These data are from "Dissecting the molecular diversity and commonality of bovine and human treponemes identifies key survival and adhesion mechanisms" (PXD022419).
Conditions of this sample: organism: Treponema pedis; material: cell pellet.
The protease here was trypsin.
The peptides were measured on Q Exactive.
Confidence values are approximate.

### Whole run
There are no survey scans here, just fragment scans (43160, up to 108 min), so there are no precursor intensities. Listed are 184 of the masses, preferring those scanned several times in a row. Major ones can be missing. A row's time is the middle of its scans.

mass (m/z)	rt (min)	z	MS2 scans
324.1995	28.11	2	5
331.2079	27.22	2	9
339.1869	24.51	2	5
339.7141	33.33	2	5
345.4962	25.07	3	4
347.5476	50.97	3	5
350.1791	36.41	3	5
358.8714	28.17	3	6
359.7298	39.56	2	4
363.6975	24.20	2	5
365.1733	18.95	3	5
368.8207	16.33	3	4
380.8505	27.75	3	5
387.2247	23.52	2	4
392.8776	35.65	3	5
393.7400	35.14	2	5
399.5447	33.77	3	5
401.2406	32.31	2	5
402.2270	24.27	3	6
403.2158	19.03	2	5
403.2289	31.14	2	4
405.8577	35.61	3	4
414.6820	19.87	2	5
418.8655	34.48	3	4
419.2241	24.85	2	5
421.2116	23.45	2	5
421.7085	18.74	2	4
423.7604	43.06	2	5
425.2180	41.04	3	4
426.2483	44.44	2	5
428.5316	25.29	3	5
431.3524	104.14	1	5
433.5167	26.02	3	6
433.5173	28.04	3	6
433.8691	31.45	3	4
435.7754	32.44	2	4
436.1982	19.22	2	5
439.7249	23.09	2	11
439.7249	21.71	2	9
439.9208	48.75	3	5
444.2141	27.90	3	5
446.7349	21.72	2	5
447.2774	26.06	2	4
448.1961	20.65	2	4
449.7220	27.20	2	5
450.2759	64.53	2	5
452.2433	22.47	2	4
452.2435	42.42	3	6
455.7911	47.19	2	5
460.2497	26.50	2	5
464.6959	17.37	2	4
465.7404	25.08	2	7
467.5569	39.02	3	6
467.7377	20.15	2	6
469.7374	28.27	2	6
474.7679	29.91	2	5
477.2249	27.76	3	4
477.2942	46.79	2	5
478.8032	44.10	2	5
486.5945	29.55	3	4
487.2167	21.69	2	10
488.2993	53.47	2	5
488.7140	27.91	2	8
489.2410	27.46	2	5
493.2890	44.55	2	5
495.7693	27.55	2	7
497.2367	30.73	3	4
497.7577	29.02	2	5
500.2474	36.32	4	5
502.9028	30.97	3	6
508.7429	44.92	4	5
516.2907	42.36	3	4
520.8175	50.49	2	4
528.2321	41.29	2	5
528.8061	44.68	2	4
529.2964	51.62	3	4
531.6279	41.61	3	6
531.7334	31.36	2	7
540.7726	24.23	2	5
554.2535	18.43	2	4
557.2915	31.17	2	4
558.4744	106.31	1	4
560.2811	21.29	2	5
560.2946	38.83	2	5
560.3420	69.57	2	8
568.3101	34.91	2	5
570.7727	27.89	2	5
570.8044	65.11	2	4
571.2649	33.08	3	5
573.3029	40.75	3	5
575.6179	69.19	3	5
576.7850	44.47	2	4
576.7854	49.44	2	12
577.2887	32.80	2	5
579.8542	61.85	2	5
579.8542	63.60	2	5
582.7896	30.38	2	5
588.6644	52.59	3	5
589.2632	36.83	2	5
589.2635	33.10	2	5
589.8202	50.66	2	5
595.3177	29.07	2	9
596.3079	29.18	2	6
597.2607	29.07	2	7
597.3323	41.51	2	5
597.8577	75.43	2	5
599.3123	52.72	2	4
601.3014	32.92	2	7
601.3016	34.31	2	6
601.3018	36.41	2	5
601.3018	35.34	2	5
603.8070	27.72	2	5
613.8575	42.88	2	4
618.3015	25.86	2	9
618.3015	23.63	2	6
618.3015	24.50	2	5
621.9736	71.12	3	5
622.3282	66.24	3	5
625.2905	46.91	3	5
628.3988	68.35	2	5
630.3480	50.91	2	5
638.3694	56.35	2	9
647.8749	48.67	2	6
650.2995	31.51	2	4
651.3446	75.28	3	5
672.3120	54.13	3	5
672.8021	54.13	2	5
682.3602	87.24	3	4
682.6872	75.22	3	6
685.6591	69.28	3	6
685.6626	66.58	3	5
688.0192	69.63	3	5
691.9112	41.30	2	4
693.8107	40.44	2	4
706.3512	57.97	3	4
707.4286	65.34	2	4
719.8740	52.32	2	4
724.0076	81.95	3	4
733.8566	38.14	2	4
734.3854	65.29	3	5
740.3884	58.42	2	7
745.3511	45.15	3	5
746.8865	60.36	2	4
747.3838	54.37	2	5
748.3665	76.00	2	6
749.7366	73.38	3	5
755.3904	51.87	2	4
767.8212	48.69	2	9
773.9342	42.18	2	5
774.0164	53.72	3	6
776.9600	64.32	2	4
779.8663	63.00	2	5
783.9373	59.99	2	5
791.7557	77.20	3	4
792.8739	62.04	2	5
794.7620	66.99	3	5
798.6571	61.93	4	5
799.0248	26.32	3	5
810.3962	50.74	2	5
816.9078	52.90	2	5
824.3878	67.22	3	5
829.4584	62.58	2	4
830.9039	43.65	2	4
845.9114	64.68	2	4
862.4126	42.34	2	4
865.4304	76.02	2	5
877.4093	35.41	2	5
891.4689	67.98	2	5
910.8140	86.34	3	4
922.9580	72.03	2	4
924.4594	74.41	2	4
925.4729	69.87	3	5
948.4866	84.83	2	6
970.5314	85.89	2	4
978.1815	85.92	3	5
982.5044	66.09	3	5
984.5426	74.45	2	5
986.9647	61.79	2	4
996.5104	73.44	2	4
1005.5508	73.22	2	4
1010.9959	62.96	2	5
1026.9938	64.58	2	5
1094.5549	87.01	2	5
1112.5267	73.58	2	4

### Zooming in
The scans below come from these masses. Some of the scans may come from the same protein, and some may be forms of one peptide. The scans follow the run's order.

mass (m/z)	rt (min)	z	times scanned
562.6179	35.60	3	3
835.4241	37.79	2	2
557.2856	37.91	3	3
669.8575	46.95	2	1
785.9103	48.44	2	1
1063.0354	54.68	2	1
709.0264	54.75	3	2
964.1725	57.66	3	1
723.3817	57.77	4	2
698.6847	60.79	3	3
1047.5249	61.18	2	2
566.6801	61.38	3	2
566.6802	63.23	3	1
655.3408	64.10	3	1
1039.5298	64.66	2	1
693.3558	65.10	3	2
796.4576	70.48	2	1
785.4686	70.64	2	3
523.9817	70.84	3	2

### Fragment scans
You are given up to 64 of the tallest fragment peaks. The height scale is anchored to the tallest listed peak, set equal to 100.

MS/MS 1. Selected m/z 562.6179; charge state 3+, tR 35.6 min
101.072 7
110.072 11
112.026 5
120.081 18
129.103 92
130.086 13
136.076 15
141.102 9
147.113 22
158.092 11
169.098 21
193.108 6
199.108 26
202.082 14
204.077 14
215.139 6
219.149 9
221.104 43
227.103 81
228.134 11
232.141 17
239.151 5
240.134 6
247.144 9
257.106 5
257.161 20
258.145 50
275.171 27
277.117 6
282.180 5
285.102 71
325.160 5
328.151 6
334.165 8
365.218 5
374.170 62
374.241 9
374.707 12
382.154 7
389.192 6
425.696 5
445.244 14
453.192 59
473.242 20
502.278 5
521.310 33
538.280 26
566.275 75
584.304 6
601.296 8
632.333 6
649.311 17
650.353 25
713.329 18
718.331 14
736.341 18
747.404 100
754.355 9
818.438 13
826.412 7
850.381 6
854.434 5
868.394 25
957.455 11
Putative IDs:
#1 M(ox)HPAITSNAPEFVQK (99%)
Protein: Pyruvate ferredoxin/flavodoxin oxidoreductase (TPE_0803, S6A867, Treponema pedis)
Fragment matches:
101.072 7 Imm-Q
110.072 11 Imm-H
112.026 5 none
120.081 18 Imm-F
129.103 92 y1-H2O
130.086 13 y1-NH3
136.076 15 none
141.102 9 int. PA-CO
147.113 22 y1
158.092 11 none
169.098 21 int. PA
193.108 6 none
199.108 26 int. PE-CO
202.082 14 int. SN
204.077 14 none
215.139 6 int. IT
219.149 9 int. FV-CO
221.104 43 b2-CH4SO
227.103 81 int. PE
228.134 11 int. VQ
232.141 17 none
239.151 5 none
240.134 6 none
247.144 9 int. FV
257.106 5 a2
257.161 20 y2-H2O
258.145 50 y2-NH3
275.171 27 y2
277.117 6 int. EF
282.180 5 int. PAI
285.102 71 b2
325.160 5 b6-H2O++
328.151 6 none
334.165 8 b6++
365.218 5 none
374.170 62 int. PEF
374.241 9 y3
374.707 12 none
382.154 7 b3
389.192 6 b4-CH4SO
425.696 5 b8-H2O++
445.244 14 none
453.192 59 b4
473.242 20 int. PEFV
502.278 5 b5-CH4SO
521.310 33 y4
538.280 26 a5
566.275 75 b5
584.304 6 int. PAITSN
601.296 8 int. PEFVQ
632.333 6 none
649.311 17 b6-H2O
650.353 25 y5
713.329 18 none
718.331 14 none
736.341 18 b7-H2O
747.404 100 y6
754.355 9 b7
818.438 13 y7
826.412 7 none
850.381 6 b8-H2O
854.434 5 none
868.394 25 b8
957.455 11 none

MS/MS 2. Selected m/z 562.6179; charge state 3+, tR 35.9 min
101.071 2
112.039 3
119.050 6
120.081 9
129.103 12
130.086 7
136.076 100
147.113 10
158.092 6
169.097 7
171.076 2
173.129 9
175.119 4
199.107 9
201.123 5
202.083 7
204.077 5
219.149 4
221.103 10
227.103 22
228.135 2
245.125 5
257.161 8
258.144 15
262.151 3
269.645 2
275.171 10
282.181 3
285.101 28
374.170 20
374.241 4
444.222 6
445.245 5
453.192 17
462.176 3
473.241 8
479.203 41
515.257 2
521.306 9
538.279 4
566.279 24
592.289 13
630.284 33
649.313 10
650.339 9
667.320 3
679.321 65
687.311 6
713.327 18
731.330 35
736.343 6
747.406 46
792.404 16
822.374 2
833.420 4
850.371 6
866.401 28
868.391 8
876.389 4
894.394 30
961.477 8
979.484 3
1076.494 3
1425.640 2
The same precursor as scan 1 and at about the same time. Recurring here: scan 1's b5, b8, y1, y2, y3, y4, y5 and y6.
Putative IDs:
#1 M(ox)HPAITSNAPEFVQK (99%)
Protein: Pyruvate ferredoxin/flavodoxin oxidoreductase (TPE_0803, S6A867, Treponema pedis)
Fragment matches:
101.071 2 Imm-Q
112.039 3 none
119.050 6 none
120.081 9 Imm-F
129.103 12 y1-H2O
130.086 7 y1-NH3
136.076 100 none
147.113 10 y1
158.092 6 none
169.097 7 none
171.076 2 none
173.129 9 none
175.119 4 none
199.107 9 none
201.123 5 none
202.083 7 none
204.077 5 none
219.149 4 none
221.103 10 b2-CH4SO
227.103 22 b4++
228.135 2 none
245.125 5 none
257.161 8 y2-H2O
258.144 15 y2-NH3
262.151 3 none
269.645 2 none
275.171 10 y2
282.181 3 int. PAI
285.101 28 b2
374.170 20 int. PEF
374.241 4 y3
444.222 6 none
445.245 5 none
453.192 17 b4
462.176 3 none
473.241 8 int. PEFV
479.203 41 none
515.257 2 none
521.306 9 y4
538.279 4 a5
566.279 24 b5
592.289 13 none
630.284 33 none
649.313 10 b6-H2O
650.339 9 y5
667.320 3 b6
679.321 65 none
687.311 6 none
713.327 18 none
731.330 35 none
736.343 6 b7-H2O
747.406 46 y6
792.404 16 none
822.374 2 none
833.420 4 none
850.371 6 b8-H2O
866.401 28 none
868.391 8 b8
876.389 4 none
894.394 30 none
961.477 8 none
979.484 3 none
1076.494 3 none
1425.640 2 none
Apparently also in the isolation window: TRADADTYISLGC(cam)SR [z=3] - y1 175.119, y2 262.151, b4 444.222, y4 479.203, b5 515.257, y5 592.289, b6 630.284, y6 679.321, b7 731.330, y7 792.404, b8 894.394

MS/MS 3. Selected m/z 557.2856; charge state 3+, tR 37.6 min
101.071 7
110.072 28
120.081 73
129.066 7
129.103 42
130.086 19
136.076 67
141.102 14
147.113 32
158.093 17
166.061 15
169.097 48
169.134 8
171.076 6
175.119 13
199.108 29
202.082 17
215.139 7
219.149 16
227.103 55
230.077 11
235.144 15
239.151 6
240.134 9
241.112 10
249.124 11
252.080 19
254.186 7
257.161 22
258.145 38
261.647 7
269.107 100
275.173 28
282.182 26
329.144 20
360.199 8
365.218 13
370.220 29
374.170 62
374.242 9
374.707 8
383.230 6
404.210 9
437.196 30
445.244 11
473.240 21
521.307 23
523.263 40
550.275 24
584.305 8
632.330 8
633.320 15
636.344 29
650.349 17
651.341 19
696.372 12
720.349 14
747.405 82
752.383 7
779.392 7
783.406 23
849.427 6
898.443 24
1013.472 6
Relative to scan 1, this peptide measures about 16.00 Da lighter. Shared peaks include that scan's y1, y2, y3, y4, y5 and y6. Shifted by that mass: scan 1's b2 to 269.107, b4 to 437.196, b5 to 550.275.
Putative IDs:
#1 MHPAITSNAPEFVQK (99%)
Protein: Pyruvate ferredoxin/flavodoxin oxidoreductase (TPE_0803, S6A867, Treponema pedis)
Fragment matches:
101.071 7 Imm-Q
110.072 28 Imm-H
120.081 73 Imm-F
129.066 7 none
129.103 42 y1-H2O
130.086 19 y1-NH3
136.076 67 none
141.102 14 none
147.113 32 y1
158.093 17 none
166.061 15 none
169.097 48 none
169.134 8 none
171.076 6 none
175.119 13 none
199.108 29 none
202.082 17 none
215.139 7 none
219.149 16 none
227.103 55 none
230.077 11 none
235.144 15 none
239.151 6 none
240.134 9 none
241.112 10 a2
249.124 11 none
252.080 19 none
254.186 7 none
257.161 22 y2-H2O
258.145 38 y2-NH3
261.647 7 none
269.107 100 b2
275.173 28 y2
282.182 26 int. PAI
329.144 20 none
360.199 8 none
365.218 13 none
370.220 29 none
374.170 62 int. PEF
374.242 9 y3
374.707 8 none
383.230 6 int. PAIT
404.210 9 none
437.196 30 b4
445.244 11 none
473.240 21 int. PEFV
521.307 23 y4
523.263 40 none
550.275 24 b5
584.305 8 int. PAITSN
632.330 8 y5-H2O
633.320 15 b6-H2O
636.344 29 none
650.349 17 y5
651.341 19 none
696.372 12 none
720.349 14 b7-H2O
747.405 82 y6
752.383 7 none
779.392 7 none
783.406 23 none
849.427 6 none
898.443 24 none
1013.472 6 none

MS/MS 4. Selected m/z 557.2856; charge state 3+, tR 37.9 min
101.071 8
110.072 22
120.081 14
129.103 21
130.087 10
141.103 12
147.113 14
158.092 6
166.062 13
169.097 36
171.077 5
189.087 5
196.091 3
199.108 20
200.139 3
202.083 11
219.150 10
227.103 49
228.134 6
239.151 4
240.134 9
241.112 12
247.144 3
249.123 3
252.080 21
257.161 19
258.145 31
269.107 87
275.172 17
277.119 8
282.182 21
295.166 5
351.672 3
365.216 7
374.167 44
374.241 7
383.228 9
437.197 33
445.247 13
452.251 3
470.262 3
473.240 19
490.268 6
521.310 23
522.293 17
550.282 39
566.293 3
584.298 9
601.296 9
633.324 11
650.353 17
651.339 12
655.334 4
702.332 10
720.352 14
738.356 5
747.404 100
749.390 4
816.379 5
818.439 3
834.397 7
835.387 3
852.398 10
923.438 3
Same precursor as scan 3 and at about the same time. Shared peaks include scan 3's b4, b5, y1, y2, y3, y4, y5 and y6.
Putative IDs:
#1 MHPAITSNAPEFVQK (99%)
Protein: Pyruvate ferredoxin/flavodoxin oxidoreductase (TPE_0803, S6A867, Treponema pedis)
Fragment matches:
101.071 8 Imm-Q
110.072 22 Imm-H
120.081 14 Imm-F
129.103 21 y1-H2O
130.087 10 y1-NH3
141.103 12 int. PA-CO
147.113 14 y1
158.092 6 none
166.062 13 none
169.097 36 int. PA
171.077 5 int. TS-H2O
189.087 5 int. TS
196.091 3 none
199.108 20 int. PE-CO
200.139 3 int. VQ-CO
202.083 11 int. SN
219.150 10 int. FV-CO
227.103 49 int. PE
228.134 6 int. VQ
239.151 4 none
240.134 9 none
241.112 12 a2
247.144 3 int. FV
249.123 3 int. EF-CO
252.080 21 none
257.161 19 y2-H2O
258.145 31 y2-NH3
269.107 87 b2
275.172 17 y2
277.119 8 int. EF
282.182 21 int. PAI
295.166 5 none
351.672 3 none
365.216 7 none
374.167 44 int. TSNA
374.241 7 y3
383.228 9 int. PAIT
437.197 33 b4
445.247 13 none
452.251 3 none
470.262 3 int. PAITS
473.240 19 int. PEFV
490.268 6 none
521.310 23 y4
522.293 17 none
550.282 39 b5
566.293 3 none
584.298 9 none
601.296 9 int. PEFVQ
633.324 11 b6-H2O
650.353 17 y5
651.339 12 b6
655.334 4 none
702.332 10 none
720.352 14 b7-H2O
738.356 5 b7
747.404 100 y6
749.390 4 none
816.379 5 none
818.439 3 y7
834.397 7 b8-H2O
835.387 3 b8-NH3
852.398 10 b8
923.438 3 b9

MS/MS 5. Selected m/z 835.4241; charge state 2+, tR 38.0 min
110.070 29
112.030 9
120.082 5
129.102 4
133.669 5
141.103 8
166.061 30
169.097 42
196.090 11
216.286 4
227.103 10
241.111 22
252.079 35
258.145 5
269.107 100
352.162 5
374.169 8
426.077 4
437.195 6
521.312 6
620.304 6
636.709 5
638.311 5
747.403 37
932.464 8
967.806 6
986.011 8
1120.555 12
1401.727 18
Same neutral mass as scan 3, at another charge and at about the same time. Recurring here: scan 3's b2, b4, y4 and y6.
Putative IDs:
#1 MHPAITSNAPEFVQK (90%)
Protein: Pyruvate ferredoxin/flavodoxin oxidoreductase (TPE_0803, S6A867, Treponema pedis)
Fragment matches:
110.070 29 Imm-H
112.030 9 none
120.082 5 Imm-F
129.102 4 y1-H2O
133.669 5 none
141.103 8 int. PA-CO
166.061 30 none
169.097 42 int. PA
196.090 11 none
216.286 4 none
227.103 10 int. PE
241.111 22 a2
252.079 35 none
258.145 5 y2-NH3
269.107 100 b2
352.162 5 none
374.169 8 int. PEF
426.077 4 none
437.195 6 b4
521.312 6 y4
620.304 6 none
636.709 5 none
638.311 5 none
747.403 37 y6
932.464 8 none
967.806 6 none
986.011 8 none
1120.555 12 y10
1401.727 18 y13

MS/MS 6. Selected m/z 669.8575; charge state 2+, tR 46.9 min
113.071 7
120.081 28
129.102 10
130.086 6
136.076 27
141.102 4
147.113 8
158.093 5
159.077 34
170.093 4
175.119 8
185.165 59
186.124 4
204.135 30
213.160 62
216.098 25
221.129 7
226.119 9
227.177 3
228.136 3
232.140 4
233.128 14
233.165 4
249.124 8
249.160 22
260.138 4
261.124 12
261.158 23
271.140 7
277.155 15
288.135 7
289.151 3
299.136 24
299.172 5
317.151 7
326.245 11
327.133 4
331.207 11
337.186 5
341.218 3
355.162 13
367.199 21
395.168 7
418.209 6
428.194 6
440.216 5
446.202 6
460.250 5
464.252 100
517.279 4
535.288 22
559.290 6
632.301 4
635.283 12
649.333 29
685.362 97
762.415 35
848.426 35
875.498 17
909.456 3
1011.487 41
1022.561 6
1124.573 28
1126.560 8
Putative IDs:
#1 TGGTFLLNAPYGK (99%)
Protein: Pyruvate ferredoxin/flavodoxin oxidoreductase (TPE_0803, S6A867, Treponema pedis)
Fragment matches:
113.071 7 none
120.081 28 Imm-F
129.102 10 y1-H2O
130.086 6 y1-NH3
136.076 27 Imm-Y
141.102 4 none
147.113 8 y1
158.093 5 none
159.077 34 b2
170.093 4 none
175.119 8 none
185.165 59 none
186.124 4 y2-H2O
204.135 30 y2
213.160 62 none
216.098 25 b3
221.129 7 int. TF-CO
226.119 9 none
227.177 3 int. LL
228.136 3 int. LN
232.140 4 none
233.128 14 int. PY-CO
233.165 4 int. FL-CO
249.124 8 int. TF
249.160 22 none
260.138 4 none
261.124 12 int. PY
261.158 23 int. FL
271.140 7 none
277.155 15 none
288.135 7 none
289.151 3 none
299.136 24 b4-H2O
299.172 5 int. LNA
317.151 7 none
326.245 11 none
327.133 4 none
331.207 11 none
337.186 5 none
341.218 3 int. LLN
355.162 13 none
367.199 21 y3
395.168 7 none
418.209 6 none
428.194 6 none
440.216 5 none
446.202 6 b5-H2O
460.250 5 none
464.252 100 y4
517.279 4 none
535.288 22 y5
559.290 6 b6-H2O
632.301 4 y6-NH3
635.283 12 none
649.333 29 y6
685.362 97 none
762.415 35 y7
848.426 35 none
875.498 17 y8
909.456 3 none
1011.487 41 none
1022.561 6 y9
1124.573 28 none
1126.560 8 none
Apparently also in the isolation window: LVIYYPQEVGR [z=2] - y1 175.119, b2 213.160, y2 232.140, b3 326.245, y3 331.207, y4 460.250, y6 685.362, y7 848.426, y8 1011.487, y9 1124.573

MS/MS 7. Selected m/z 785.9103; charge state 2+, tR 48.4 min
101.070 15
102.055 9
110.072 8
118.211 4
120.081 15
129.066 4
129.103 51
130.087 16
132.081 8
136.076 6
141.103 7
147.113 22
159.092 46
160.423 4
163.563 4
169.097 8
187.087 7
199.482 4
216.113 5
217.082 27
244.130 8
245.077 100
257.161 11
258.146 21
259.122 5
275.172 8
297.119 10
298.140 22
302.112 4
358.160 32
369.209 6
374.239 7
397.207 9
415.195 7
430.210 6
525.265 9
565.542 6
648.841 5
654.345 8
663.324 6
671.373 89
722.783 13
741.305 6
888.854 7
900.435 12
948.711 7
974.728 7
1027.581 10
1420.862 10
Putative IDs:
#1 DEIWDKIPAEVQK (99%)
Protein: Pyruvate ferredoxin/flavodoxin oxidoreductase (TPE_0803, S6A867, Treponema pedis)
Fragment matches:
101.070 15 Imm-Q
102.055 9 Imm-E
110.072 8 none
118.211 4 none
120.081 15 none
129.066 4 none
129.103 51 y1-H2O
130.087 16 y1-NH3
132.081 8 none
136.076 6 none
141.103 7 int. PA-CO
147.113 22 y1
159.092 46 Imm-W
160.423 4 none
163.563 4 none
169.097 8 int. PA
187.087 7 none
199.482 4 none
216.113 5 none
217.082 27 a2
244.130 8 int. DK
245.077 100 b2
257.161 11 y2-H2O
258.146 21 y2-NH3
259.122 5 none
275.172 8 y2
297.119 10 none
298.140 22 int. PAE
302.112 4 int. WD
358.160 32 b3
369.209 6 none
374.239 7 y3
397.207 9 int. PAEV
415.195 7 int. IWD
430.210 6 int. WDK
525.265 9 int. PAEVQ
565.542 6 none
648.841 5 none
654.345 8 y6-NH3
663.324 6 none
671.373 89 y6
722.783 13 none
741.305 6 none
888.854 7 none
900.435 12 none
948.711 7 none
974.728 7 none
1027.581 10 y9
1420.862 10 none

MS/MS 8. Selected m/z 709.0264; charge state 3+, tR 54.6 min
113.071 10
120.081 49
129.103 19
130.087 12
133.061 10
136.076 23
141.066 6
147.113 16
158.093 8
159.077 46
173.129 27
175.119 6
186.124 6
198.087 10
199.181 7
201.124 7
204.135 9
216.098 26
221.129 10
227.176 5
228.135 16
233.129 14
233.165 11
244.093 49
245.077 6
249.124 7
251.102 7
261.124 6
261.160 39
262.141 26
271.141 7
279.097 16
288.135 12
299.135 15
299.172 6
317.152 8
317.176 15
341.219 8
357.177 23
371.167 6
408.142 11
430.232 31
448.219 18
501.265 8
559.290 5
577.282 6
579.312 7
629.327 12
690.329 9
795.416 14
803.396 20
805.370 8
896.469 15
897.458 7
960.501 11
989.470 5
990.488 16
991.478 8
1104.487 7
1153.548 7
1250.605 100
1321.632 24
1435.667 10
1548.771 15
Relative to scan 6, the neutral mass is about 786.36 Da heavier. Recurring here: that scan's b2, b3 and y1. Moved by the same mass: that scan's y2 to 990.488 (y8 here), y3 to 1153.548 (y9 here), y4 to 1250.605 (y10 here), y5 to 1321.632 (y11 here), y6 to 1435.667 (y12 here).
Putative IDs:
#1 TGGTFLLNAPYGKDEIWDK (99%)
Protein: Pyruvate ferredoxin/flavodoxin oxidoreductase (TPE_0803, S6A867, Treponema pedis)
Fragment matches:
113.071 10 none
120.081 49 Imm-F
129.103 19 y1-H2O
130.087 12 y1-NH3
133.061 10 none
136.076 23 Imm-Y
141.066 6 b2-H2O
147.113 16 y1
158.093 8 none
159.077 46 b2
173.129 27 none
175.119 6 none
186.124 6 int. GK
198.087 10 b3-H2O
199.181 7 int. LL-CO
201.124 7 none
204.135 9 none
216.098 26 b3
221.129 10 int. TF-CO
227.176 5 int. LL
228.135 16 int. LN
233.129 14 int. PY-CO
233.165 11 int. FL-CO
244.093 49 none
245.077 6 int. DE
249.124 7 int. TF
251.102 7 none
261.124 6 int. PY
261.160 39 int. FL
262.141 26 y2
271.141 7 none
279.097 16 none
288.135 12 none
299.135 15 b4-H2O
299.172 6 int. LNA
317.152 8 b4
317.176 15 none
341.219 8 int. LLN
357.177 23 none
371.167 6 none
408.142 11 none
430.232 31 none
448.219 18 y3
501.265 8 none
559.290 5 b6-H2O
577.282 6 y9++
579.312 7 none
629.327 12 none
690.329 9 none
795.416 14 none
803.396 20 none
805.370 8 y6
896.469 15 none
897.458 7 none
960.501 11 none
989.470 5 none
990.488 16 y8
991.478 8 none
1104.487 7 none
1153.548 7 y9
1250.605 100 y10
1321.632 24 y11
1435.667 10 y12
1548.771 15 y13

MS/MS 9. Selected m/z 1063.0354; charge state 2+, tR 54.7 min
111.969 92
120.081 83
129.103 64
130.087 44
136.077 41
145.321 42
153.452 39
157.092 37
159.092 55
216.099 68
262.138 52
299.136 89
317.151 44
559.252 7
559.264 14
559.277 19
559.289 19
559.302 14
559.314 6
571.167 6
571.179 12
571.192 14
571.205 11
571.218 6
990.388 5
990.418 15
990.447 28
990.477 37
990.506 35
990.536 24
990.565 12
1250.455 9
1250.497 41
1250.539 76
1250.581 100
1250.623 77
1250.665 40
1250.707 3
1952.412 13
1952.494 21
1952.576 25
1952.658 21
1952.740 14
The same neutral mass as scan 8, at another charge and at about the same time. Shared peaks include that scan's b3, b4, y2, y8 and y10.
Putative IDs:
#1 TGGTFLLNAPYGKDEIWDK (90%)
Protein: Pyruvate ferredoxin/flavodoxin oxidoreductase (TPE_0803, S6A867, Treponema pedis)
Fragment matches:
111.969 92 none
120.081 83 Imm-F
129.103 64 y1-H2O
130.087 44 y1-NH3
136.077 41 Imm-Y
145.321 42 none
153.452 39 none
157.092 37 none
159.092 55 Imm-W
216.099 68 b3
262.138 52 y2
299.136 89 b4-H2O
317.151 44 b4
559.252 7 none
559.264 14 none
559.277 19 none
559.289 19 b6-H2O
559.302 14 none
559.314 6 none
571.167 6 none
571.179 12 none
571.192 14 none
571.205 11 none
571.218 6 none
990.388 5 none
990.418 15 none
990.447 28 none
990.477 37 y8
990.506 35 none
990.536 24 none
990.565 12 none
1250.455 9 none
1250.497 41 none
1250.539 76 none
1250.581 100 none
1250.623 77 y10
1250.665 40 none
1250.707 3 none
1952.412 13 none
1952.494 21 none
1952.576 25 none
1952.658 21 none
1952.740 14 none

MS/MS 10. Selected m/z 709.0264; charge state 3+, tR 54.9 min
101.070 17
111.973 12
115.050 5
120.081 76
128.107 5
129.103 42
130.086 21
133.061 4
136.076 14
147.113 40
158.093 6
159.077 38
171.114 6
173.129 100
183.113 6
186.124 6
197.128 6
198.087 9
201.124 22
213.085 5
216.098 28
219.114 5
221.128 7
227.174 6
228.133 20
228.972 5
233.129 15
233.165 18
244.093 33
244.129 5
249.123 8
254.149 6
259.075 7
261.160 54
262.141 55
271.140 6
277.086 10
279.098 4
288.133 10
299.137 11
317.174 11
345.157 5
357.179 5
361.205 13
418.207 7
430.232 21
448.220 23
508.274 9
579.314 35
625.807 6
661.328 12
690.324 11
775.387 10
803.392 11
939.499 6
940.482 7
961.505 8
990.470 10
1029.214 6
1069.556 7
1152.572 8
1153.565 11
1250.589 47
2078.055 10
Same precursor as scan 8 and at about the same time. Recurring here: that scan's b2, b3, y1, y2, y3, y9 and y10.
Putative IDs:
#1 TGGTFLLNAPYGKDEIWDK (99%)
Protein: Pyruvate ferredoxin/flavodoxin oxidoreductase (TPE_0803, S6A867, Treponema pedis)
Fragment matches:
101.070 17 none
111.973 12 none
115.050 5 none
120.081 76 Imm-F
128.107 5 none
129.103 42 y1-H2O
130.086 21 y1-NH3
133.061 4 none
136.076 14 Imm-Y
147.113 40 y1
158.093 6 none
159.077 38 b2
171.114 6 none
173.129 100 none
183.113 6 none
186.124 6 none
197.128 6 none
198.087 9 b3-H2O
201.124 22 none
213.085 5 none
216.098 28 b3
219.114 5 none
221.128 7 none
227.174 6 none
228.133 20 none
228.972 5 none
233.129 15 none
233.165 18 none
244.093 33 none
244.129 5 y2-H2O
249.123 8 none
254.149 6 none
259.075 7 none
261.160 54 none
262.141 55 y2
271.140 6 none
277.086 10 none
279.098 4 none
288.133 10 none
299.137 11 b4-H2O
317.174 11 none
345.157 5 none
357.179 5 none
361.205 13 none
418.207 7 none
430.232 21 none
448.220 23 y3
508.274 9 none
579.314 35 none
625.807 6 y10++
661.328 12 y11++
690.324 11 none
775.387 10 none
803.392 11 none
939.499 6 none
940.482 7 none
961.505 8 none
990.470 10 none
1029.214 6 none
1069.556 7 none
1152.572 8 none
1153.565 11 y9
1250.589 47 y10
2078.055 10 none

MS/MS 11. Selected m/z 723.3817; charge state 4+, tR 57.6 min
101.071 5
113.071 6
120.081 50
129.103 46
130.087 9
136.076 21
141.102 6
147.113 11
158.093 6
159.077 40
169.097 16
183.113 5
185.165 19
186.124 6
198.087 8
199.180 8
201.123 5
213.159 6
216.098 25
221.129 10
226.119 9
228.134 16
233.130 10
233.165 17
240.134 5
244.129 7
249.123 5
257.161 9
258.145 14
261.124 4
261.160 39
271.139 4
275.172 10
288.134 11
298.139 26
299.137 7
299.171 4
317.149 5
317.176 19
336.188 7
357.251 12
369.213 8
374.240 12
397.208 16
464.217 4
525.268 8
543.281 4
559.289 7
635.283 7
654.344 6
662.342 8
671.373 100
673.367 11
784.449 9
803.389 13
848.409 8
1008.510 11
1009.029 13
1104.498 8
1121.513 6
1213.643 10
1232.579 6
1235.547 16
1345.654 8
Against scan 8, the neutral mass is about 765.44 Da heavier. Shared peaks include scan 8's b2, b3, b4 and y1. Shifted by that mass: scan 8's y3 to 1213.643 (y10 here).
Putative IDs:
#1 TGGTFLLNAPYGKDEIWDKIPAEVQK (90%)
Protein: Pyruvate ferredoxin/flavodoxin oxidoreductase (TPE_0803, S6A867, Treponema pedis)
Fragment matches:
101.071 5 Imm-Q
113.071 6 none
120.081 50 Imm-F
129.103 46 y1-H2O
130.087 9 y1-NH3
136.076 21 Imm-Y
141.102 6 int. AP-CO
147.113 11 y1
158.093 6 none
159.077 40 b2
169.097 16 int. AP
183.113 5 none
185.165 19 none
186.124 6 int. GK
198.087 8 b3-H2O
199.180 8 none
201.123 5 none
213.159 6 none
216.098 25 b3
221.129 10 int. TF-CO
226.119 9 none
228.134 16 int. LN
233.130 10 int. PY-CO
233.165 17 int. FL-CO
240.134 5 none
244.129 7 int. KD
249.123 5 int. TF
257.161 9 y2-H2O
258.145 14 y2-NH3
261.124 4 int. PY
261.160 39 int. FL
271.139 4 none
275.172 10 y2
288.134 11 none
298.139 26 int. PAE
299.137 7 b4-H2O
299.171 4 int. LNA
317.149 5 b4
317.176 19 none
336.188 7 y6++
357.251 12 none
369.213 8 none
374.240 12 y3
397.208 16 int. PAEV
464.217 4 b5
525.268 8 int. PAEVQ
543.281 4 none
559.289 7 b6-H2O
635.283 7 none
654.344 6 y6-NH3
662.342 8 none
671.373 100 y6
673.367 11 none
784.449 9 y7
803.389 13 none
848.409 8 none
1008.510 11 y17++
1009.029 13 none
1104.498 8 none
1121.513 6 none
1213.643 10 y10
1232.579 6 none
1235.547 16 none
1345.654 8 none

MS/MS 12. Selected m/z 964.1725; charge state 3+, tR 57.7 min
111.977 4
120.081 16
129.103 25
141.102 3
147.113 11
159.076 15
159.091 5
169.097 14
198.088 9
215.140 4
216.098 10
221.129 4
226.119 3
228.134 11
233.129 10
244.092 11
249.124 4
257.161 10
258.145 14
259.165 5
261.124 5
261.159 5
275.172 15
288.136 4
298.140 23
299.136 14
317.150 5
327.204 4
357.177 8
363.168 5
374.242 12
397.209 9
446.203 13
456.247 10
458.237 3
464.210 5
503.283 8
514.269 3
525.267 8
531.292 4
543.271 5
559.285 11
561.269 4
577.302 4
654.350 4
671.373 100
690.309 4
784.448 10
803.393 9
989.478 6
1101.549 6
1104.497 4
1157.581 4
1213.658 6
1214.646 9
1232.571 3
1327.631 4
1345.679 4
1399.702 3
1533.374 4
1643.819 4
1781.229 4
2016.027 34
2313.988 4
Same neutral mass as scan 11, in a different charge state and at about the same time. Shared peaks include scan 11's b3, b4, b5, y1, y2, y3, y6 and y10.
Putative IDs:
#1 TGGTFLLNAPYGKDEIWDKIPAEVQK (99%)
Protein: Pyruvate ferredoxin/flavodoxin oxidoreductase (TPE_0803, S6A867, Treponema pedis)
Fragment matches:
111.977 4 none
120.081 16 Imm-F
129.103 25 y1-H2O
141.102 3 int. AP-CO
147.113 11 y1
159.076 15 b2
159.091 5 Imm-W
169.097 14 int. AP
198.088 9 b3-H2O
215.140 4 none
216.098 10 b3
221.129 4 int. TF-CO
226.119 3 none
228.134 11 int. LN
233.129 10 int. PY-CO
244.092 11 none
249.124 4 int. TF
257.161 10 y2-H2O
258.145 14 y2-NH3
259.165 5 none
261.124 5 int. PY
261.159 5 int. FL
275.172 15 y2
288.136 4 none
298.140 23 int. PAE
299.136 14 b4-H2O
317.150 5 b4
327.204 4 none
357.177 8 int. EVQ
363.168 5 int. GGTF
374.242 12 y3
397.209 9 int. PAEV
446.203 13 b5-H2O
456.247 10 none
458.237 3 none
464.210 5 b5
503.283 8 y4
514.269 3 none
525.267 8 int. PAEVQ
531.292 4 none
543.271 5 none
559.285 11 b6-H2O
561.269 4 int. PYGKD
577.302 4 b6
654.350 4 y6-NH3
671.373 100 y6
690.309 4 int. PYGKDE
784.448 10 none
803.393 9 none
989.478 6 none
1101.549 6 none
1104.497 4 none
1157.581 4 none
1213.658 6 y10
1214.646 9 none
1232.571 3 none
1327.631 4 none
1345.679 4 none
1399.702 3 none
1533.374 4 none
1643.819 4 none
1781.229 4 none
2016.027 34 none
2313.988 4 none

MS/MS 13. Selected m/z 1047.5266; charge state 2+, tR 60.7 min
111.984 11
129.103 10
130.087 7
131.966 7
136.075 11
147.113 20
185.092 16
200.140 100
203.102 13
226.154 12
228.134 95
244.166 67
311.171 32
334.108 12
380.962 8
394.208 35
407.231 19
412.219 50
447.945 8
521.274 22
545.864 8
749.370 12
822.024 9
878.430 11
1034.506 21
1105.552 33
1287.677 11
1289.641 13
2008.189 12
Putative IDs:
#1 NITTIDM(ox)ALAGVEEVNYPK (99%)
Protein: Pyruvate ferredoxin/flavodoxin oxidoreductase (TPE_0803, S6A867, Treponema pedis)
Fragment matches:
111.984 11 none
129.103 10 y1-H2O
130.087 7 y1-NH3
131.966 7 none
136.075 11 Imm-Y
147.113 20 y1
185.092 16 int. TT-H2O
200.140 100 a2
203.102 13 int. TT
226.154 12 y2-H2O
228.134 95 b2
244.166 67 y2
311.171 32 b3-H2O
334.108 12 int. DM(ox)A
380.962 8 none
394.208 35 none
407.231 19 y3
412.219 50 b4-H2O
447.945 8 none
521.274 22 y4
545.864 8 none
749.370 12 y6
822.024 9 none
878.430 11 y7
1034.506 21 y9
1105.552 33 y10
1287.677 11 none
1289.641 13 none
2008.189 12 none

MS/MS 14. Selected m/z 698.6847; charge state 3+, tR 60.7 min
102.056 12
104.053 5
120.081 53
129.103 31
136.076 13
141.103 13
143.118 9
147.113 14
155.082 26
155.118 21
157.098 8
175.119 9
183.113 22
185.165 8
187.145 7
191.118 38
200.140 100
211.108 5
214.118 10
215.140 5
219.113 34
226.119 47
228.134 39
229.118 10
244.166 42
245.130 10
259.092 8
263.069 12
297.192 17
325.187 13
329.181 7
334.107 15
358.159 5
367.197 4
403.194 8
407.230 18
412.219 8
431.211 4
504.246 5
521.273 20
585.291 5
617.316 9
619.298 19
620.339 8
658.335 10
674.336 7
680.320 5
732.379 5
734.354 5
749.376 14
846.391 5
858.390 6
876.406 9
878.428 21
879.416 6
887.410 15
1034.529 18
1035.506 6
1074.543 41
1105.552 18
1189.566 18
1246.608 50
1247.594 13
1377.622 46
The same neutral mass as scan 13, at another charge and at about the same time. The peaks in common include that scan's y1, y2, y3, y4, y6, y7, y9 and y10.
Putative IDs:
#1 NITTIDM(ox)ALAGVEEVNYPK (99%)
Protein: Pyruvate ferredoxin/flavodoxin oxidoreductase (TPE_0803, S6A867, Treponema pedis)
Fragment matches:
102.056 12 Imm-E
104.053 5 Imm-M
120.081 53 none
129.103 31 y1-H2O
136.076 13 Imm-Y
141.103 13 none
143.118 9 none
147.113 14 y1
155.082 26 none
155.118 21 none
157.098 8 none
175.119 9 none
183.113 22 none
185.165 8 none
187.145 7 none
191.118 38 none
200.140 100 a2
211.108 5 b2-NH3
214.118 10 none
215.140 5 none
219.113 34 none
226.119 47 none
228.134 39 b2
229.118 10 none
244.166 42 y2
245.130 10 none
259.092 8 none
263.069 12 none
297.192 17 none
325.187 13 none
329.181 7 b3
334.107 15 int. DM(ox)A
358.159 5 int. VEE
367.197 4 none
403.194 8 none
407.230 18 y3
412.219 8 b4-H2O
431.211 4 y7-NH3++
504.246 5 y4-NH3
521.273 20 y4
585.291 5 none
617.316 9 none
619.298 19 none
620.339 8 y5
658.335 10 b6
674.336 7 none
680.320 5 none
732.379 5 none
734.354 5 none
749.376 14 y6
846.391 5 none
858.390 6 b8-H2O
876.406 9 b8
878.428 21 y7
879.416 6 none
887.410 15 none
1034.529 18 y9
1035.506 6 none
1074.543 41 none
1105.552 18 y10
1189.566 18 none
1246.608 50 none
1247.594 13 none
1377.622 46 none

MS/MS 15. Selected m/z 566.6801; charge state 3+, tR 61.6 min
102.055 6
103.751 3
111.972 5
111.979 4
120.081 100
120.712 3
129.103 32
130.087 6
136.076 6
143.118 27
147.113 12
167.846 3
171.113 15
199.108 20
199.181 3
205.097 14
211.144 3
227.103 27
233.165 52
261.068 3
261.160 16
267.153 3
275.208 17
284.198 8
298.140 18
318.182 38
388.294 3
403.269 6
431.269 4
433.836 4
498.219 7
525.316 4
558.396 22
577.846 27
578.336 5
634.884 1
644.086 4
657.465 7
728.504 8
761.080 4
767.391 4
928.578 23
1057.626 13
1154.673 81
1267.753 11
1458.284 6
Putative IDs:
#1 IFGILPEAEAVGLIKK (99%)
Protein: Pyruvate ferredoxin/flavodoxin oxidoreductase (TPE_0803, S6A867, Treponema pedis)
Fragment matches:
102.055 6 Imm-E
103.751 3 none
111.972 5 none
111.979 4 none
120.081 100 Imm-F
120.712 3 none
129.103 32 y1-H2O
130.087 6 y1-NH3
136.076 6 none
143.118 27 int. GI-CO
147.113 12 y1
167.846 3 none
171.113 15 int. GI
199.108 20 int. PE-CO
199.181 3 none
205.097 14 int. FG
211.144 3 int. LP
227.103 27 int. PE
233.165 52 a2
261.068 3 none
261.160 16 b2
267.153 3 none
275.208 17 y2
284.198 8 int. GIL
298.140 18 int. PEA
318.182 38 b3
388.294 3 y3
403.269 6 a4
431.269 4 b4
433.836 4 none
498.219 7 int. PEAEA
525.316 4 none
558.396 22 y5
577.846 27 y11++
578.336 5 none
634.884 1 none
644.086 4 none
657.465 7 y6
728.504 8 y7
761.080 4 none
767.391 4 none
928.578 23 y9
1057.626 13 y10
1154.673 81 y11
1267.753 11 y12
1458.284 6 none

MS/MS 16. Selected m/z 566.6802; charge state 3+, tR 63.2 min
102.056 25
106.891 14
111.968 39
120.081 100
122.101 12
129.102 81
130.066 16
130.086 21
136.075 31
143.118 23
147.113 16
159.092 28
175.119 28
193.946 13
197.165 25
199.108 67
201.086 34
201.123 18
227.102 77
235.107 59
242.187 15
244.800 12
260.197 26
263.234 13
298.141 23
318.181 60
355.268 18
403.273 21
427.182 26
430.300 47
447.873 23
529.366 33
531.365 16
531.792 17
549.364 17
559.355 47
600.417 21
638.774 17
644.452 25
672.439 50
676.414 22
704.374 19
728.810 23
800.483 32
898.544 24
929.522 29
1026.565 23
Putative IDs:
#1 KIFGILPEAEAVGLIK (99%)
Protein: Pyruvate ferredoxin/flavodoxin oxidoreductase (TPE_0803, S6A867, Treponema pedis)
Fragment matches:
102.056 25 Imm-E
106.891 14 none
111.968 39 none
120.081 100 Imm-F
122.101 12 none
129.102 81 y1-H2O
130.066 16 none
130.086 21 y1-NH3
136.075 31 none
143.118 23 none
147.113 16 y1
159.092 28 none
175.119 28 none
193.946 13 none
197.165 25 none
199.108 67 none
201.086 34 none
201.123 18 none
227.102 77 none
235.107 59 none
242.187 15 b2
244.800 12 none
260.197 26 y2
263.234 13 none
298.141 23 int. PEA
318.181 60 int. IFG
355.268 18 y3-H2O
403.273 21 none
427.182 26 int. PEAE
430.300 47 y4
447.873 23 none
529.366 33 y5
531.365 16 a5
531.792 17 none
549.364 17 none
559.355 47 b5
600.417 21 y6
638.774 17 none
644.452 25 none
672.439 50 b6
676.414 22 none
704.374 19 none
728.810 23 none
800.483 32 y8
898.544 24 b8
929.522 29 y9
1026.565 23 y10

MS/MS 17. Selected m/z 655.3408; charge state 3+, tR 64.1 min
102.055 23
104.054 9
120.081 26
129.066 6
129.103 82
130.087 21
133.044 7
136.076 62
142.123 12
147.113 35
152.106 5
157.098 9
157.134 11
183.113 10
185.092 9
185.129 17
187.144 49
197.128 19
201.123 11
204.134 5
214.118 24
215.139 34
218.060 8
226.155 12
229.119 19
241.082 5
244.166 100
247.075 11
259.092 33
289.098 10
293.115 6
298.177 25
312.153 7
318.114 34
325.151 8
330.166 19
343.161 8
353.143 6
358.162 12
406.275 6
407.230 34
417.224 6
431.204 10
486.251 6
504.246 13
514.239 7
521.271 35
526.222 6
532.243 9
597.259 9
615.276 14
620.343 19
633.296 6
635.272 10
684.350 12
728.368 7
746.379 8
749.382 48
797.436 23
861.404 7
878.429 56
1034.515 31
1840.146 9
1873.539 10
Relative to scan 14, this peptide measures about 130.03 Da lighter. Recurring here: scan 14's y1, y2, y3, y4, y5, y6, y7 and y9. Moved by the same mass: scan 14's b8 to 746.379 (b7 here).
Putative IDs:
#1 ITTIDMALAGVEEVNYPK (99%)
Protein: Pyruvate ferredoxin/flavodoxin oxidoreductase (TPE_0803, S6A867, Treponema pedis)
Fragment matches:
102.055 23 Imm-E
104.054 9 Imm-M
120.081 26 none
129.066 6 int. AG
129.103 82 y1-H2O
130.087 21 y1-NH3
133.044 7 none
136.076 62 Imm-Y
142.123 12 none
147.113 35 y1
152.106 5 none
157.098 9 int. GV
157.134 11 int. AL-CO
183.113 10 none
185.092 9 none
185.129 17 int. AL
187.144 49 a2
197.128 19 b2-H2O
201.123 11 int. ID-CO
204.134 5 none
214.118 24 int. VN
215.139 34 b2
218.060 8 none
226.155 12 y2-H2O
229.119 19 int. ID
241.082 5 int. EE-H2O
244.166 100 y2
247.075 11 int. DM
259.092 33 int. EE
289.098 10 none
293.115 6 none
298.177 25 b3-H2O
312.153 7 int. TID-H2O
318.114 34 int. DMA
325.151 8 int. EVN-H2O
330.166 19 int. TID
343.161 8 int. EVN
353.143 6 none
358.162 12 int. VEE
406.275 6 none
407.230 34 y3
417.224 6 none
431.204 10 y7-NH3++
486.251 6 none
504.246 13 y4-NH3
514.239 7 none
521.271 35 y4
526.222 6 none
532.243 9 none
597.259 9 none
615.276 14 none
620.343 19 y5
633.296 6 none
635.272 10 none
684.350 12 none
728.368 7 b7-H2O
746.379 8 b7
749.382 48 y6
797.436 23 none
861.404 7 y7-NH3
878.429 56 y7
1034.515 31 y9
1840.146 9 none
1873.539 10 none

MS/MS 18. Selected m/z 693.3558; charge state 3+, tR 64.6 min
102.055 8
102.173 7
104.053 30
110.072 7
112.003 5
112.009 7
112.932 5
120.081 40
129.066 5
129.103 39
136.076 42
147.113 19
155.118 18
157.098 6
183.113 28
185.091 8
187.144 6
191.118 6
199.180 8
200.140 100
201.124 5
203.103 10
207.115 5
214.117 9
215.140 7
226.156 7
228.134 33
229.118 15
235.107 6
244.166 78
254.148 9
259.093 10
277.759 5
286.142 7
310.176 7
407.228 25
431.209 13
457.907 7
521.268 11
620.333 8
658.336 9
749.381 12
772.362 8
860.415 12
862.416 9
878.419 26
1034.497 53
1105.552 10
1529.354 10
Relative to scan 14, the neutral mass is about 15.99 Da lighter. Shared peaks include scan 14's y1, y2, y3, y4, y5, y6, y7 and y10. Moved by the same mass: scan 14's b8 to 860.415.
Putative IDs:
#1 NITTIDMALAGVEEVNYPK (99%)
Protein: Pyruvate ferredoxin/flavodoxin oxidoreductase (TPE_0803, S6A867, Treponema pedis)
Fragment matches:
102.055 8 Imm-E
102.173 7 none
104.053 30 Imm-M
110.072 7 none
112.003 5 none
112.009 7 none
112.932 5 none
120.081 40 none
129.066 5 int. AG
129.103 39 y1-H2O
136.076 42 Imm-Y
147.113 19 y1
155.118 18 none
157.098 6 int. GV
183.113 28 none
185.091 8 int. TT-H2O
187.144 6 int. IT-CO
191.118 6 none
199.180 8 none
200.140 100 a2
201.124 5 int. ID-CO
203.103 10 int. TT
207.115 5 none
214.117 9 int. VN
215.140 7 int. IT
226.156 7 y2-H2O
228.134 33 b2
229.118 15 int. ID
235.107 6 none
244.166 78 y2
254.148 9 none
259.093 10 int. EE
277.759 5 none
286.142 7 none
310.176 7 none
407.228 25 y3
431.209 13 y7-NH3++
457.907 7 none
521.268 11 y4
620.333 8 y5
658.336 9 b6
749.381 12 y6
772.362 8 b7-NH3
860.415 12 b8
862.416 9 none
878.419 26 y7
1034.497 53 y9
1105.552 10 y10
1529.354 10 none

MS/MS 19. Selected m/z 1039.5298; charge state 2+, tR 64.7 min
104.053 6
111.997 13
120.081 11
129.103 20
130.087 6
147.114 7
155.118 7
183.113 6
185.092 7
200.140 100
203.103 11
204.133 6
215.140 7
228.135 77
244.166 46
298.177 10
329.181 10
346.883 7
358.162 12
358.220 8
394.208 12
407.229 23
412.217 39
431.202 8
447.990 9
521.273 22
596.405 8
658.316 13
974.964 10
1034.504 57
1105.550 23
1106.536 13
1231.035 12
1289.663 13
The same neutral mass as scan 18, in a different charge state and at about the same time. Recurring here: scan 18's b2, y1, y2, y3, y4, y9 and y10.
Putative IDs:
#1 NITTIDMALAGVEEVNYPK (99%)
Protein: Pyruvate ferredoxin/flavodoxin oxidoreductase (TPE_0803, S6A867, Treponema pedis)
Fragment matches:
104.053 6 Imm-M
111.997 13 none
120.081 11 none
129.103 20 y1-H2O
130.087 6 y1-NH3
147.114 7 y1
155.118 7 none
183.113 6 none
185.092 7 int. TT-H2O
200.140 100 a2
203.103 11 int. TT
204.133 6 none
215.140 7 int. IT
228.135 77 b2
244.166 46 y2
298.177 10 none
329.181 10 b3
346.883 7 none
358.162 12 int. VEE
358.220 8 none
394.208 12 none
407.229 23 y3
412.217 39 b4-H2O
431.202 8 none
447.990 9 none
521.273 22 y4
596.405 8 none
658.316 13 none
974.964 10 none
1034.504 57 y9
1105.550 23 y10
1106.536 13 none
1231.035 12 none
1289.663 13 y12

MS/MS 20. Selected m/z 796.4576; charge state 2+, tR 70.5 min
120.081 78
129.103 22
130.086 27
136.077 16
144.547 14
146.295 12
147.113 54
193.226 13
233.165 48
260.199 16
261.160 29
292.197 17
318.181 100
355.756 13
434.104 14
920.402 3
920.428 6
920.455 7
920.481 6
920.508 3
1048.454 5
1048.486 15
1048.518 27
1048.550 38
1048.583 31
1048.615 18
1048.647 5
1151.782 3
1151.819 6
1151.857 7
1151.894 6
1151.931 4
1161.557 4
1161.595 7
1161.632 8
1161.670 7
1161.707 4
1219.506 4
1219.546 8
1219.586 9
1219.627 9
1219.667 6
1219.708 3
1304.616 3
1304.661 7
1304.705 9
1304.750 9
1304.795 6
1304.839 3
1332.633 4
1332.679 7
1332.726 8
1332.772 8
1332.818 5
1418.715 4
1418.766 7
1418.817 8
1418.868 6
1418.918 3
Relative to scan 15, the neutral mass is about 106.12 Da lighter. Shared peaks include scan 15's b2, b3 and y1. Moved by the same mass: scan 15's y11 to 1048.550 (y10 here), y12 to 1161.632 (y11 here).
Putative IDs:
#1 IFGILPEAEAVGLIK and a sodium ion in place of a proton (+21.982 Da), position not fixed by the fragments (90%)
Protein: Pyruvate ferredoxin/flavodoxin oxidoreductase (TPE_0803, S6A867, Treponema pedis)
Fragment matches:
120.081 78 Imm-F
129.103 22 y1-H2O
130.086 27 y1-NH3
136.077 16 none
144.547 14 none
146.295 12 none
147.113 54 y1
193.226 13 none
233.165 48 a2
260.199 16 y2
261.160 29 b2
292.197 17 none
318.181 100 b3
355.756 13 none
434.104 14 none
920.402 3 none
920.428 6 none
920.455 7 none
920.481 6 none
920.508 3 none
1048.454 5 none
1048.486 15 none
1048.518 27 none
1048.550 38 y10
1048.583 31 none
1048.615 18 none
1048.647 5 none
1151.782 3 none
1151.819 6 none
1151.857 7 none
1151.894 6 none
1151.931 4 none
1161.557 4 none
1161.595 7 none
1161.632 8 y11
1161.670 7 none
1161.707 4 none
1219.506 4 none
1219.546 8 none
1219.586 9 none
1219.627 9 b12
1219.667 6 none
1219.708 3 none
1304.616 3 none
1304.661 7 none
1304.705 9 none
1304.750 9 none
1304.795 6 none
1304.839 3 none
1332.633 4 none
1332.679 7 none
1332.726 8 b13
1332.772 8 none
1332.818 5 none
1418.715 4 none
1418.766 7 none
1418.817 8 none
1418.868 6 none
1418.918 3 none

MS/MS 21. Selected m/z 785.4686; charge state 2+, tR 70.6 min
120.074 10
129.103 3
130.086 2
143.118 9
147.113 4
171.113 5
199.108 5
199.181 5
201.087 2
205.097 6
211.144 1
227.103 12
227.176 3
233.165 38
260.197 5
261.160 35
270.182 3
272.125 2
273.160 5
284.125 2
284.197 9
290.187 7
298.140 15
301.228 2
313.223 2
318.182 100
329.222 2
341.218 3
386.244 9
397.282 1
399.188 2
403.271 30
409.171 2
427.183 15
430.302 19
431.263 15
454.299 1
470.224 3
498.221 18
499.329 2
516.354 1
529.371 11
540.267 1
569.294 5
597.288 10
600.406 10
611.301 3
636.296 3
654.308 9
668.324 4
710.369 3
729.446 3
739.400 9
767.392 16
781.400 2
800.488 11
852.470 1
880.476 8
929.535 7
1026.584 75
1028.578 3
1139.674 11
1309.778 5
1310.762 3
Compared with scan 20, the neutral mass is about 21.98 Da lighter. Shared peaks include scan 20's b2, b3, y1 and y2. Moved by the same mass: that scan's y10 to 1026.584, y11 to 1139.674.
Putative IDs:
#1 IFGILPEAEAVGLIK (99%)
Protein: Pyruvate ferredoxin/flavodoxin oxidoreductase (TPE_0803, S6A867, Treponema pedis)
Fragment matches:
120.074 10 none
129.103 3 y1-H2O
130.086 2 y1-NH3
143.118 9 int. GI-CO
147.113 4 y1
171.113 5 int. GI
199.108 5 int. PE-CO
199.181 5 int. IL-CO
201.087 2 int. EA
205.097 6 int. FG
211.144 1 int. LP
227.103 12 int. PE
227.176 3 int. IL
233.165 38 a2
260.197 5 y2
261.160 35 b2
270.182 3 int. VGL
272.125 2 int. AEA
273.160 5 none
284.125 2 none
284.197 9 int. GIL
290.187 7 a3
298.140 15 int. PEA
301.228 2 none
313.223 2 none
318.182 100 b3
329.222 2 none
341.218 3 int. AVGL
386.244 9 none
397.282 1 none
399.188 2 none
403.271 30 a4
409.171 2 none
427.183 15 int. PEAE
430.302 19 y4
431.263 15 b4
454.299 1 none
470.224 3 none
498.221 18 int. PEAEA
499.329 2 none
516.354 1 none
529.371 11 y5
540.267 1 none
569.294 5 none
597.288 10 int. PEAEAV
600.406 10 y6
611.301 3 none
636.296 3 none
654.308 9 none
668.324 4 none
710.369 3 none
729.446 3 y7
739.400 9 none
767.392 16 none
781.400 2 none
800.488 11 y8
852.470 1 none
880.476 8 none
929.535 7 y9
1026.584 75 y10
1028.578 3 none
1139.674 11 y11
1309.778 5 y13
1310.762 3 none

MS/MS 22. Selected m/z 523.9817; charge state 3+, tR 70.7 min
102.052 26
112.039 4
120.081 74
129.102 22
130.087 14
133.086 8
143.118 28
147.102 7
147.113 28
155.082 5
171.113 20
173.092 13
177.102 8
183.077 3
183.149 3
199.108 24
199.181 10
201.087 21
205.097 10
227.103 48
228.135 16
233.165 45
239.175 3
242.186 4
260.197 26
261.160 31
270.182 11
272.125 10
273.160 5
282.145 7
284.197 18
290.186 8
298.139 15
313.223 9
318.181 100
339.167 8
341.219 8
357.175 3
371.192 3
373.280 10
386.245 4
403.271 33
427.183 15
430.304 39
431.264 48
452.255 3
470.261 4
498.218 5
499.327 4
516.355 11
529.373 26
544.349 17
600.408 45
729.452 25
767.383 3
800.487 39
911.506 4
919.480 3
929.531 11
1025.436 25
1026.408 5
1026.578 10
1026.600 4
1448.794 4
Same neutral mass as scan 21, at another charge and at about the same time. Shared peaks include that scan's y2, y4, y5, y6, y7, y8, y9 and y10.
Putative IDs:
#1 IFGILPEAEAVGLIK (99%)
Protein: Pyruvate ferredoxin/flavodoxin oxidoreductase (TPE_0803, S6A867, Treponema pedis)
Fragment matches:
102.052 26 none
112.039 4 none
120.081 74 Imm-F
129.102 22 y1-H2O
130.087 14 y1-NH3
133.086 8 none
143.118 28 int. GI-CO
147.102 7 none
147.113 28 y1
155.082 5 none
171.113 20 int. GI
173.092 13 int. EA-CO
177.102 8 int. FG-CO
183.077 3 int. EA-H2O
183.149 3 none
199.108 24 int. PE-CO
199.181 10 none
201.087 21 int. EA
205.097 10 int. FG
227.103 48 int. PE
228.135 16 int. AVG
233.165 45 a2
239.175 3 none
242.186 4 y2-H2O
260.197 26 y2
261.160 31 b2
270.182 11 int. VGL
272.125 10 int. AEA
273.160 5 none
282.145 7 none
284.197 18 int. GIL
290.186 8 a3
298.139 15 int. PEA
313.223 9 none
318.181 100 b3
339.167 8 none
341.219 8 int. AVGL
357.175 3 int. EAVG
371.192 3 int. AEAV
373.280 10 y3
386.245 4 none
403.271 33 a4
427.183 15 int. PEAE
430.304 39 y4
431.264 48 b4
452.255 3 none
470.261 4 none
498.218 5 int. PEAEA
499.327 4 none
516.355 11 a5
529.373 26 y5
544.349 17 b5
600.408 45 y6
729.452 25 y7
767.383 3 none
800.487 39 y8
911.506 4 none
919.480 3 none
929.531 11 y9
1025.436 25 none
1026.408 5 none
1026.578 10 y10
1026.600 4 none
1448.794 4 none

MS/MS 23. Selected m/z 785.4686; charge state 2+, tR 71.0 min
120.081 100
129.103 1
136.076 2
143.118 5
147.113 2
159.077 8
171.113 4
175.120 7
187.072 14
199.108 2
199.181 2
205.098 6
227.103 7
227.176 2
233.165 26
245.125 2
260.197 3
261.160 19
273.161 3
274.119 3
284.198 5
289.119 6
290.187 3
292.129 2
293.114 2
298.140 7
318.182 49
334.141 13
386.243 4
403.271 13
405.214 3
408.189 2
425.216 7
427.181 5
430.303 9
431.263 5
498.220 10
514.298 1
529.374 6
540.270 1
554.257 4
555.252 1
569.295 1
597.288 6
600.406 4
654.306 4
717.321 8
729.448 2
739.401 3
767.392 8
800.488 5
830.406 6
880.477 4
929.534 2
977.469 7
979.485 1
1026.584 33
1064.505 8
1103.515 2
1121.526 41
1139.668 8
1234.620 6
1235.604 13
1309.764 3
The same precursor as scan 21 and at about the same time. Recurring here: that scan's y5, y6, y7, y8, y9, y10, y11 and y13.
Putative IDs:
#1 IFGILPEAEAVGLIK (99%)
Protein: Pyruvate ferredoxin/flavodoxin oxidoreductase (TPE_0803, S6A867, Treponema pedis)
Fragment matches:
120.081 100 Imm-F
129.103 1 y1-H2O
136.076 2 none
143.118 5 int. GI-CO
147.113 2 y1
159.077 8 none
171.113 4 int. GI
175.120 7 none
187.072 14 none
199.108 2 int. PE-CO
199.181 2 int. IL-CO
205.098 6 int. FG
227.103 7 int. PE
227.176 2 int. IL
233.165 26 a2
245.125 2 none
260.197 3 y2
261.160 19 b2
273.161 3 none
274.119 3 none
284.198 5 int. GIL
289.119 6 none
290.187 3 a3
292.129 2 none
293.114 2 none
298.140 7 int. PEA
318.182 49 b3
334.141 13 none
386.243 4 none
403.271 13 a4
405.214 3 none
408.189 2 none
425.216 7 none
427.181 5 int. PEAE
430.303 9 y4
431.263 5 b4
498.220 10 int. PEAEA
514.298 1 none
529.374 6 y5
540.270 1 none
554.257 4 none
555.252 1 none
569.295 1 none
597.288 6 int. PEAEAV
600.406 4 y6
654.306 4 none
717.321 8 none
729.448 2 y7
739.401 3 none
767.392 8 none
800.488 5 y8
830.406 6 none
880.477 4 none
929.534 2 y9
977.469 7 none
979.485 1 none
1026.584 33 y10
1064.505 8 none
1103.515 2 none
1121.526 41 none
1139.668 8 y11
1234.620 6 none
1235.604 13 none
1309.764 3 y13
Apparently also in the isolation window: DAFLGSFLYEYSR [z=2] - y1 175.120, b2 187.072, b3 334.141, y3 425.216, y4 554.257, y5 717.321, y6 830.406, y7 977.469, y8 1064.505, y9 1121.526

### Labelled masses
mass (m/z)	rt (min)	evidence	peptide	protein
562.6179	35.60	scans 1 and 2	M(ox)HPAITSNAPEFVQK	Pyruvate ferredoxin/flavodoxin oxidoreductase (S6A867)
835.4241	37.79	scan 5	MHPAITSNAPEFVQK	Pyruvate ferredoxin/flavodoxin oxidoreductase (S6A867)
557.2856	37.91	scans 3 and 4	MHPAITSNAPEFVQK	Pyruvate ferredoxin/flavodoxin oxidoreductase (S6A867)
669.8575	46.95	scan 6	TGGTFLLNAPYGK	Pyruvate ferredoxin/flavodoxin oxidoreductase (S6A867)
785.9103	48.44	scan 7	DEIWDKIPAEVQK	Pyruvate ferredoxin/flavodoxin oxidoreductase (S6A867)
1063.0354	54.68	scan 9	TGGTFLLNAPYGKDEIWDK	Pyruvate ferredoxin/flavodoxin oxidoreductase (S6A867)
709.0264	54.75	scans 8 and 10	TGGTFLLNAPYGKDEIWDK	Pyruvate ferredoxin/flavodoxin oxidoreductase (S6A867)
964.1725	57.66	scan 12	TGGTFLLNAPYGKDEIWDKIPAEVQK	Pyruvate ferredoxin/flavodoxin oxidoreductase (S6A867)
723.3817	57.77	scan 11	TGGTFLLNAPYGKDEIWDKIPAEVQK	Pyruvate ferredoxin/flavodoxin oxidoreductase (S6A867)
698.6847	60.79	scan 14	NITTIDM(ox)ALAGVEEVNYPK	Pyruvate ferredoxin/flavodoxin oxidoreductase (S6A867)
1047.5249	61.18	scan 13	NITTIDM(ox)ALAGVEEVNYPK	Pyruvate ferredoxin/flavodoxin oxidoreductase (S6A867)
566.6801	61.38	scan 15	IFGILPEAEAVGLIKK	Pyruvate ferredoxin/flavodoxin oxidoreductase (S6A867)
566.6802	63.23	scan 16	KIFGILPEAEAVGLIK	Pyruvate ferredoxin/flavodoxin oxidoreductase (S6A867)
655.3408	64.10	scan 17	ITTIDMALAGVEEVNYPK	Pyruvate ferredoxin/flavodoxin oxidoreductase (S6A867)
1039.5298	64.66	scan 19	NITTIDMALAGVEEVNYPK	Pyruvate ferredoxin/flavodoxin oxidoreductase (S6A867)
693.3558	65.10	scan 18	NITTIDMALAGVEEVNYPK	Pyruvate ferredoxin/flavodoxin oxidoreductase (S6A867)
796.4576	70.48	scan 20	IFGILPEAEAVGLIK with a sodium ion in place of a proton (+21.982 Da); the site is not settled	Pyruvate ferredoxin/flavodoxin oxidoreductase (S6A867)
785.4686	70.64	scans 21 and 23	IFGILPEAEAVGLIK	Pyruvate ferredoxin/flavodoxin oxidoreductase (S6A867)
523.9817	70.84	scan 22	IFGILPEAEAVGLIK	Pyruvate ferredoxin/flavodoxin oxidoreductase (S6A867)

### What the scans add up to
- Scans 1, 2, 3, 4, 5, 6, 7, 8, 9, 10, 11, 12, 13, 14, 15, 16, 17, 18, 19, 20, 21, 22 and 23: 10 peptides of Pyruvate ferredoxin/flavodoxin oxidoreductase (TPE_0803, S6A867, Treponema pedis). These scans cover residues 506-531, 568-584, 601-619 and 627-641 of its 1178 residues.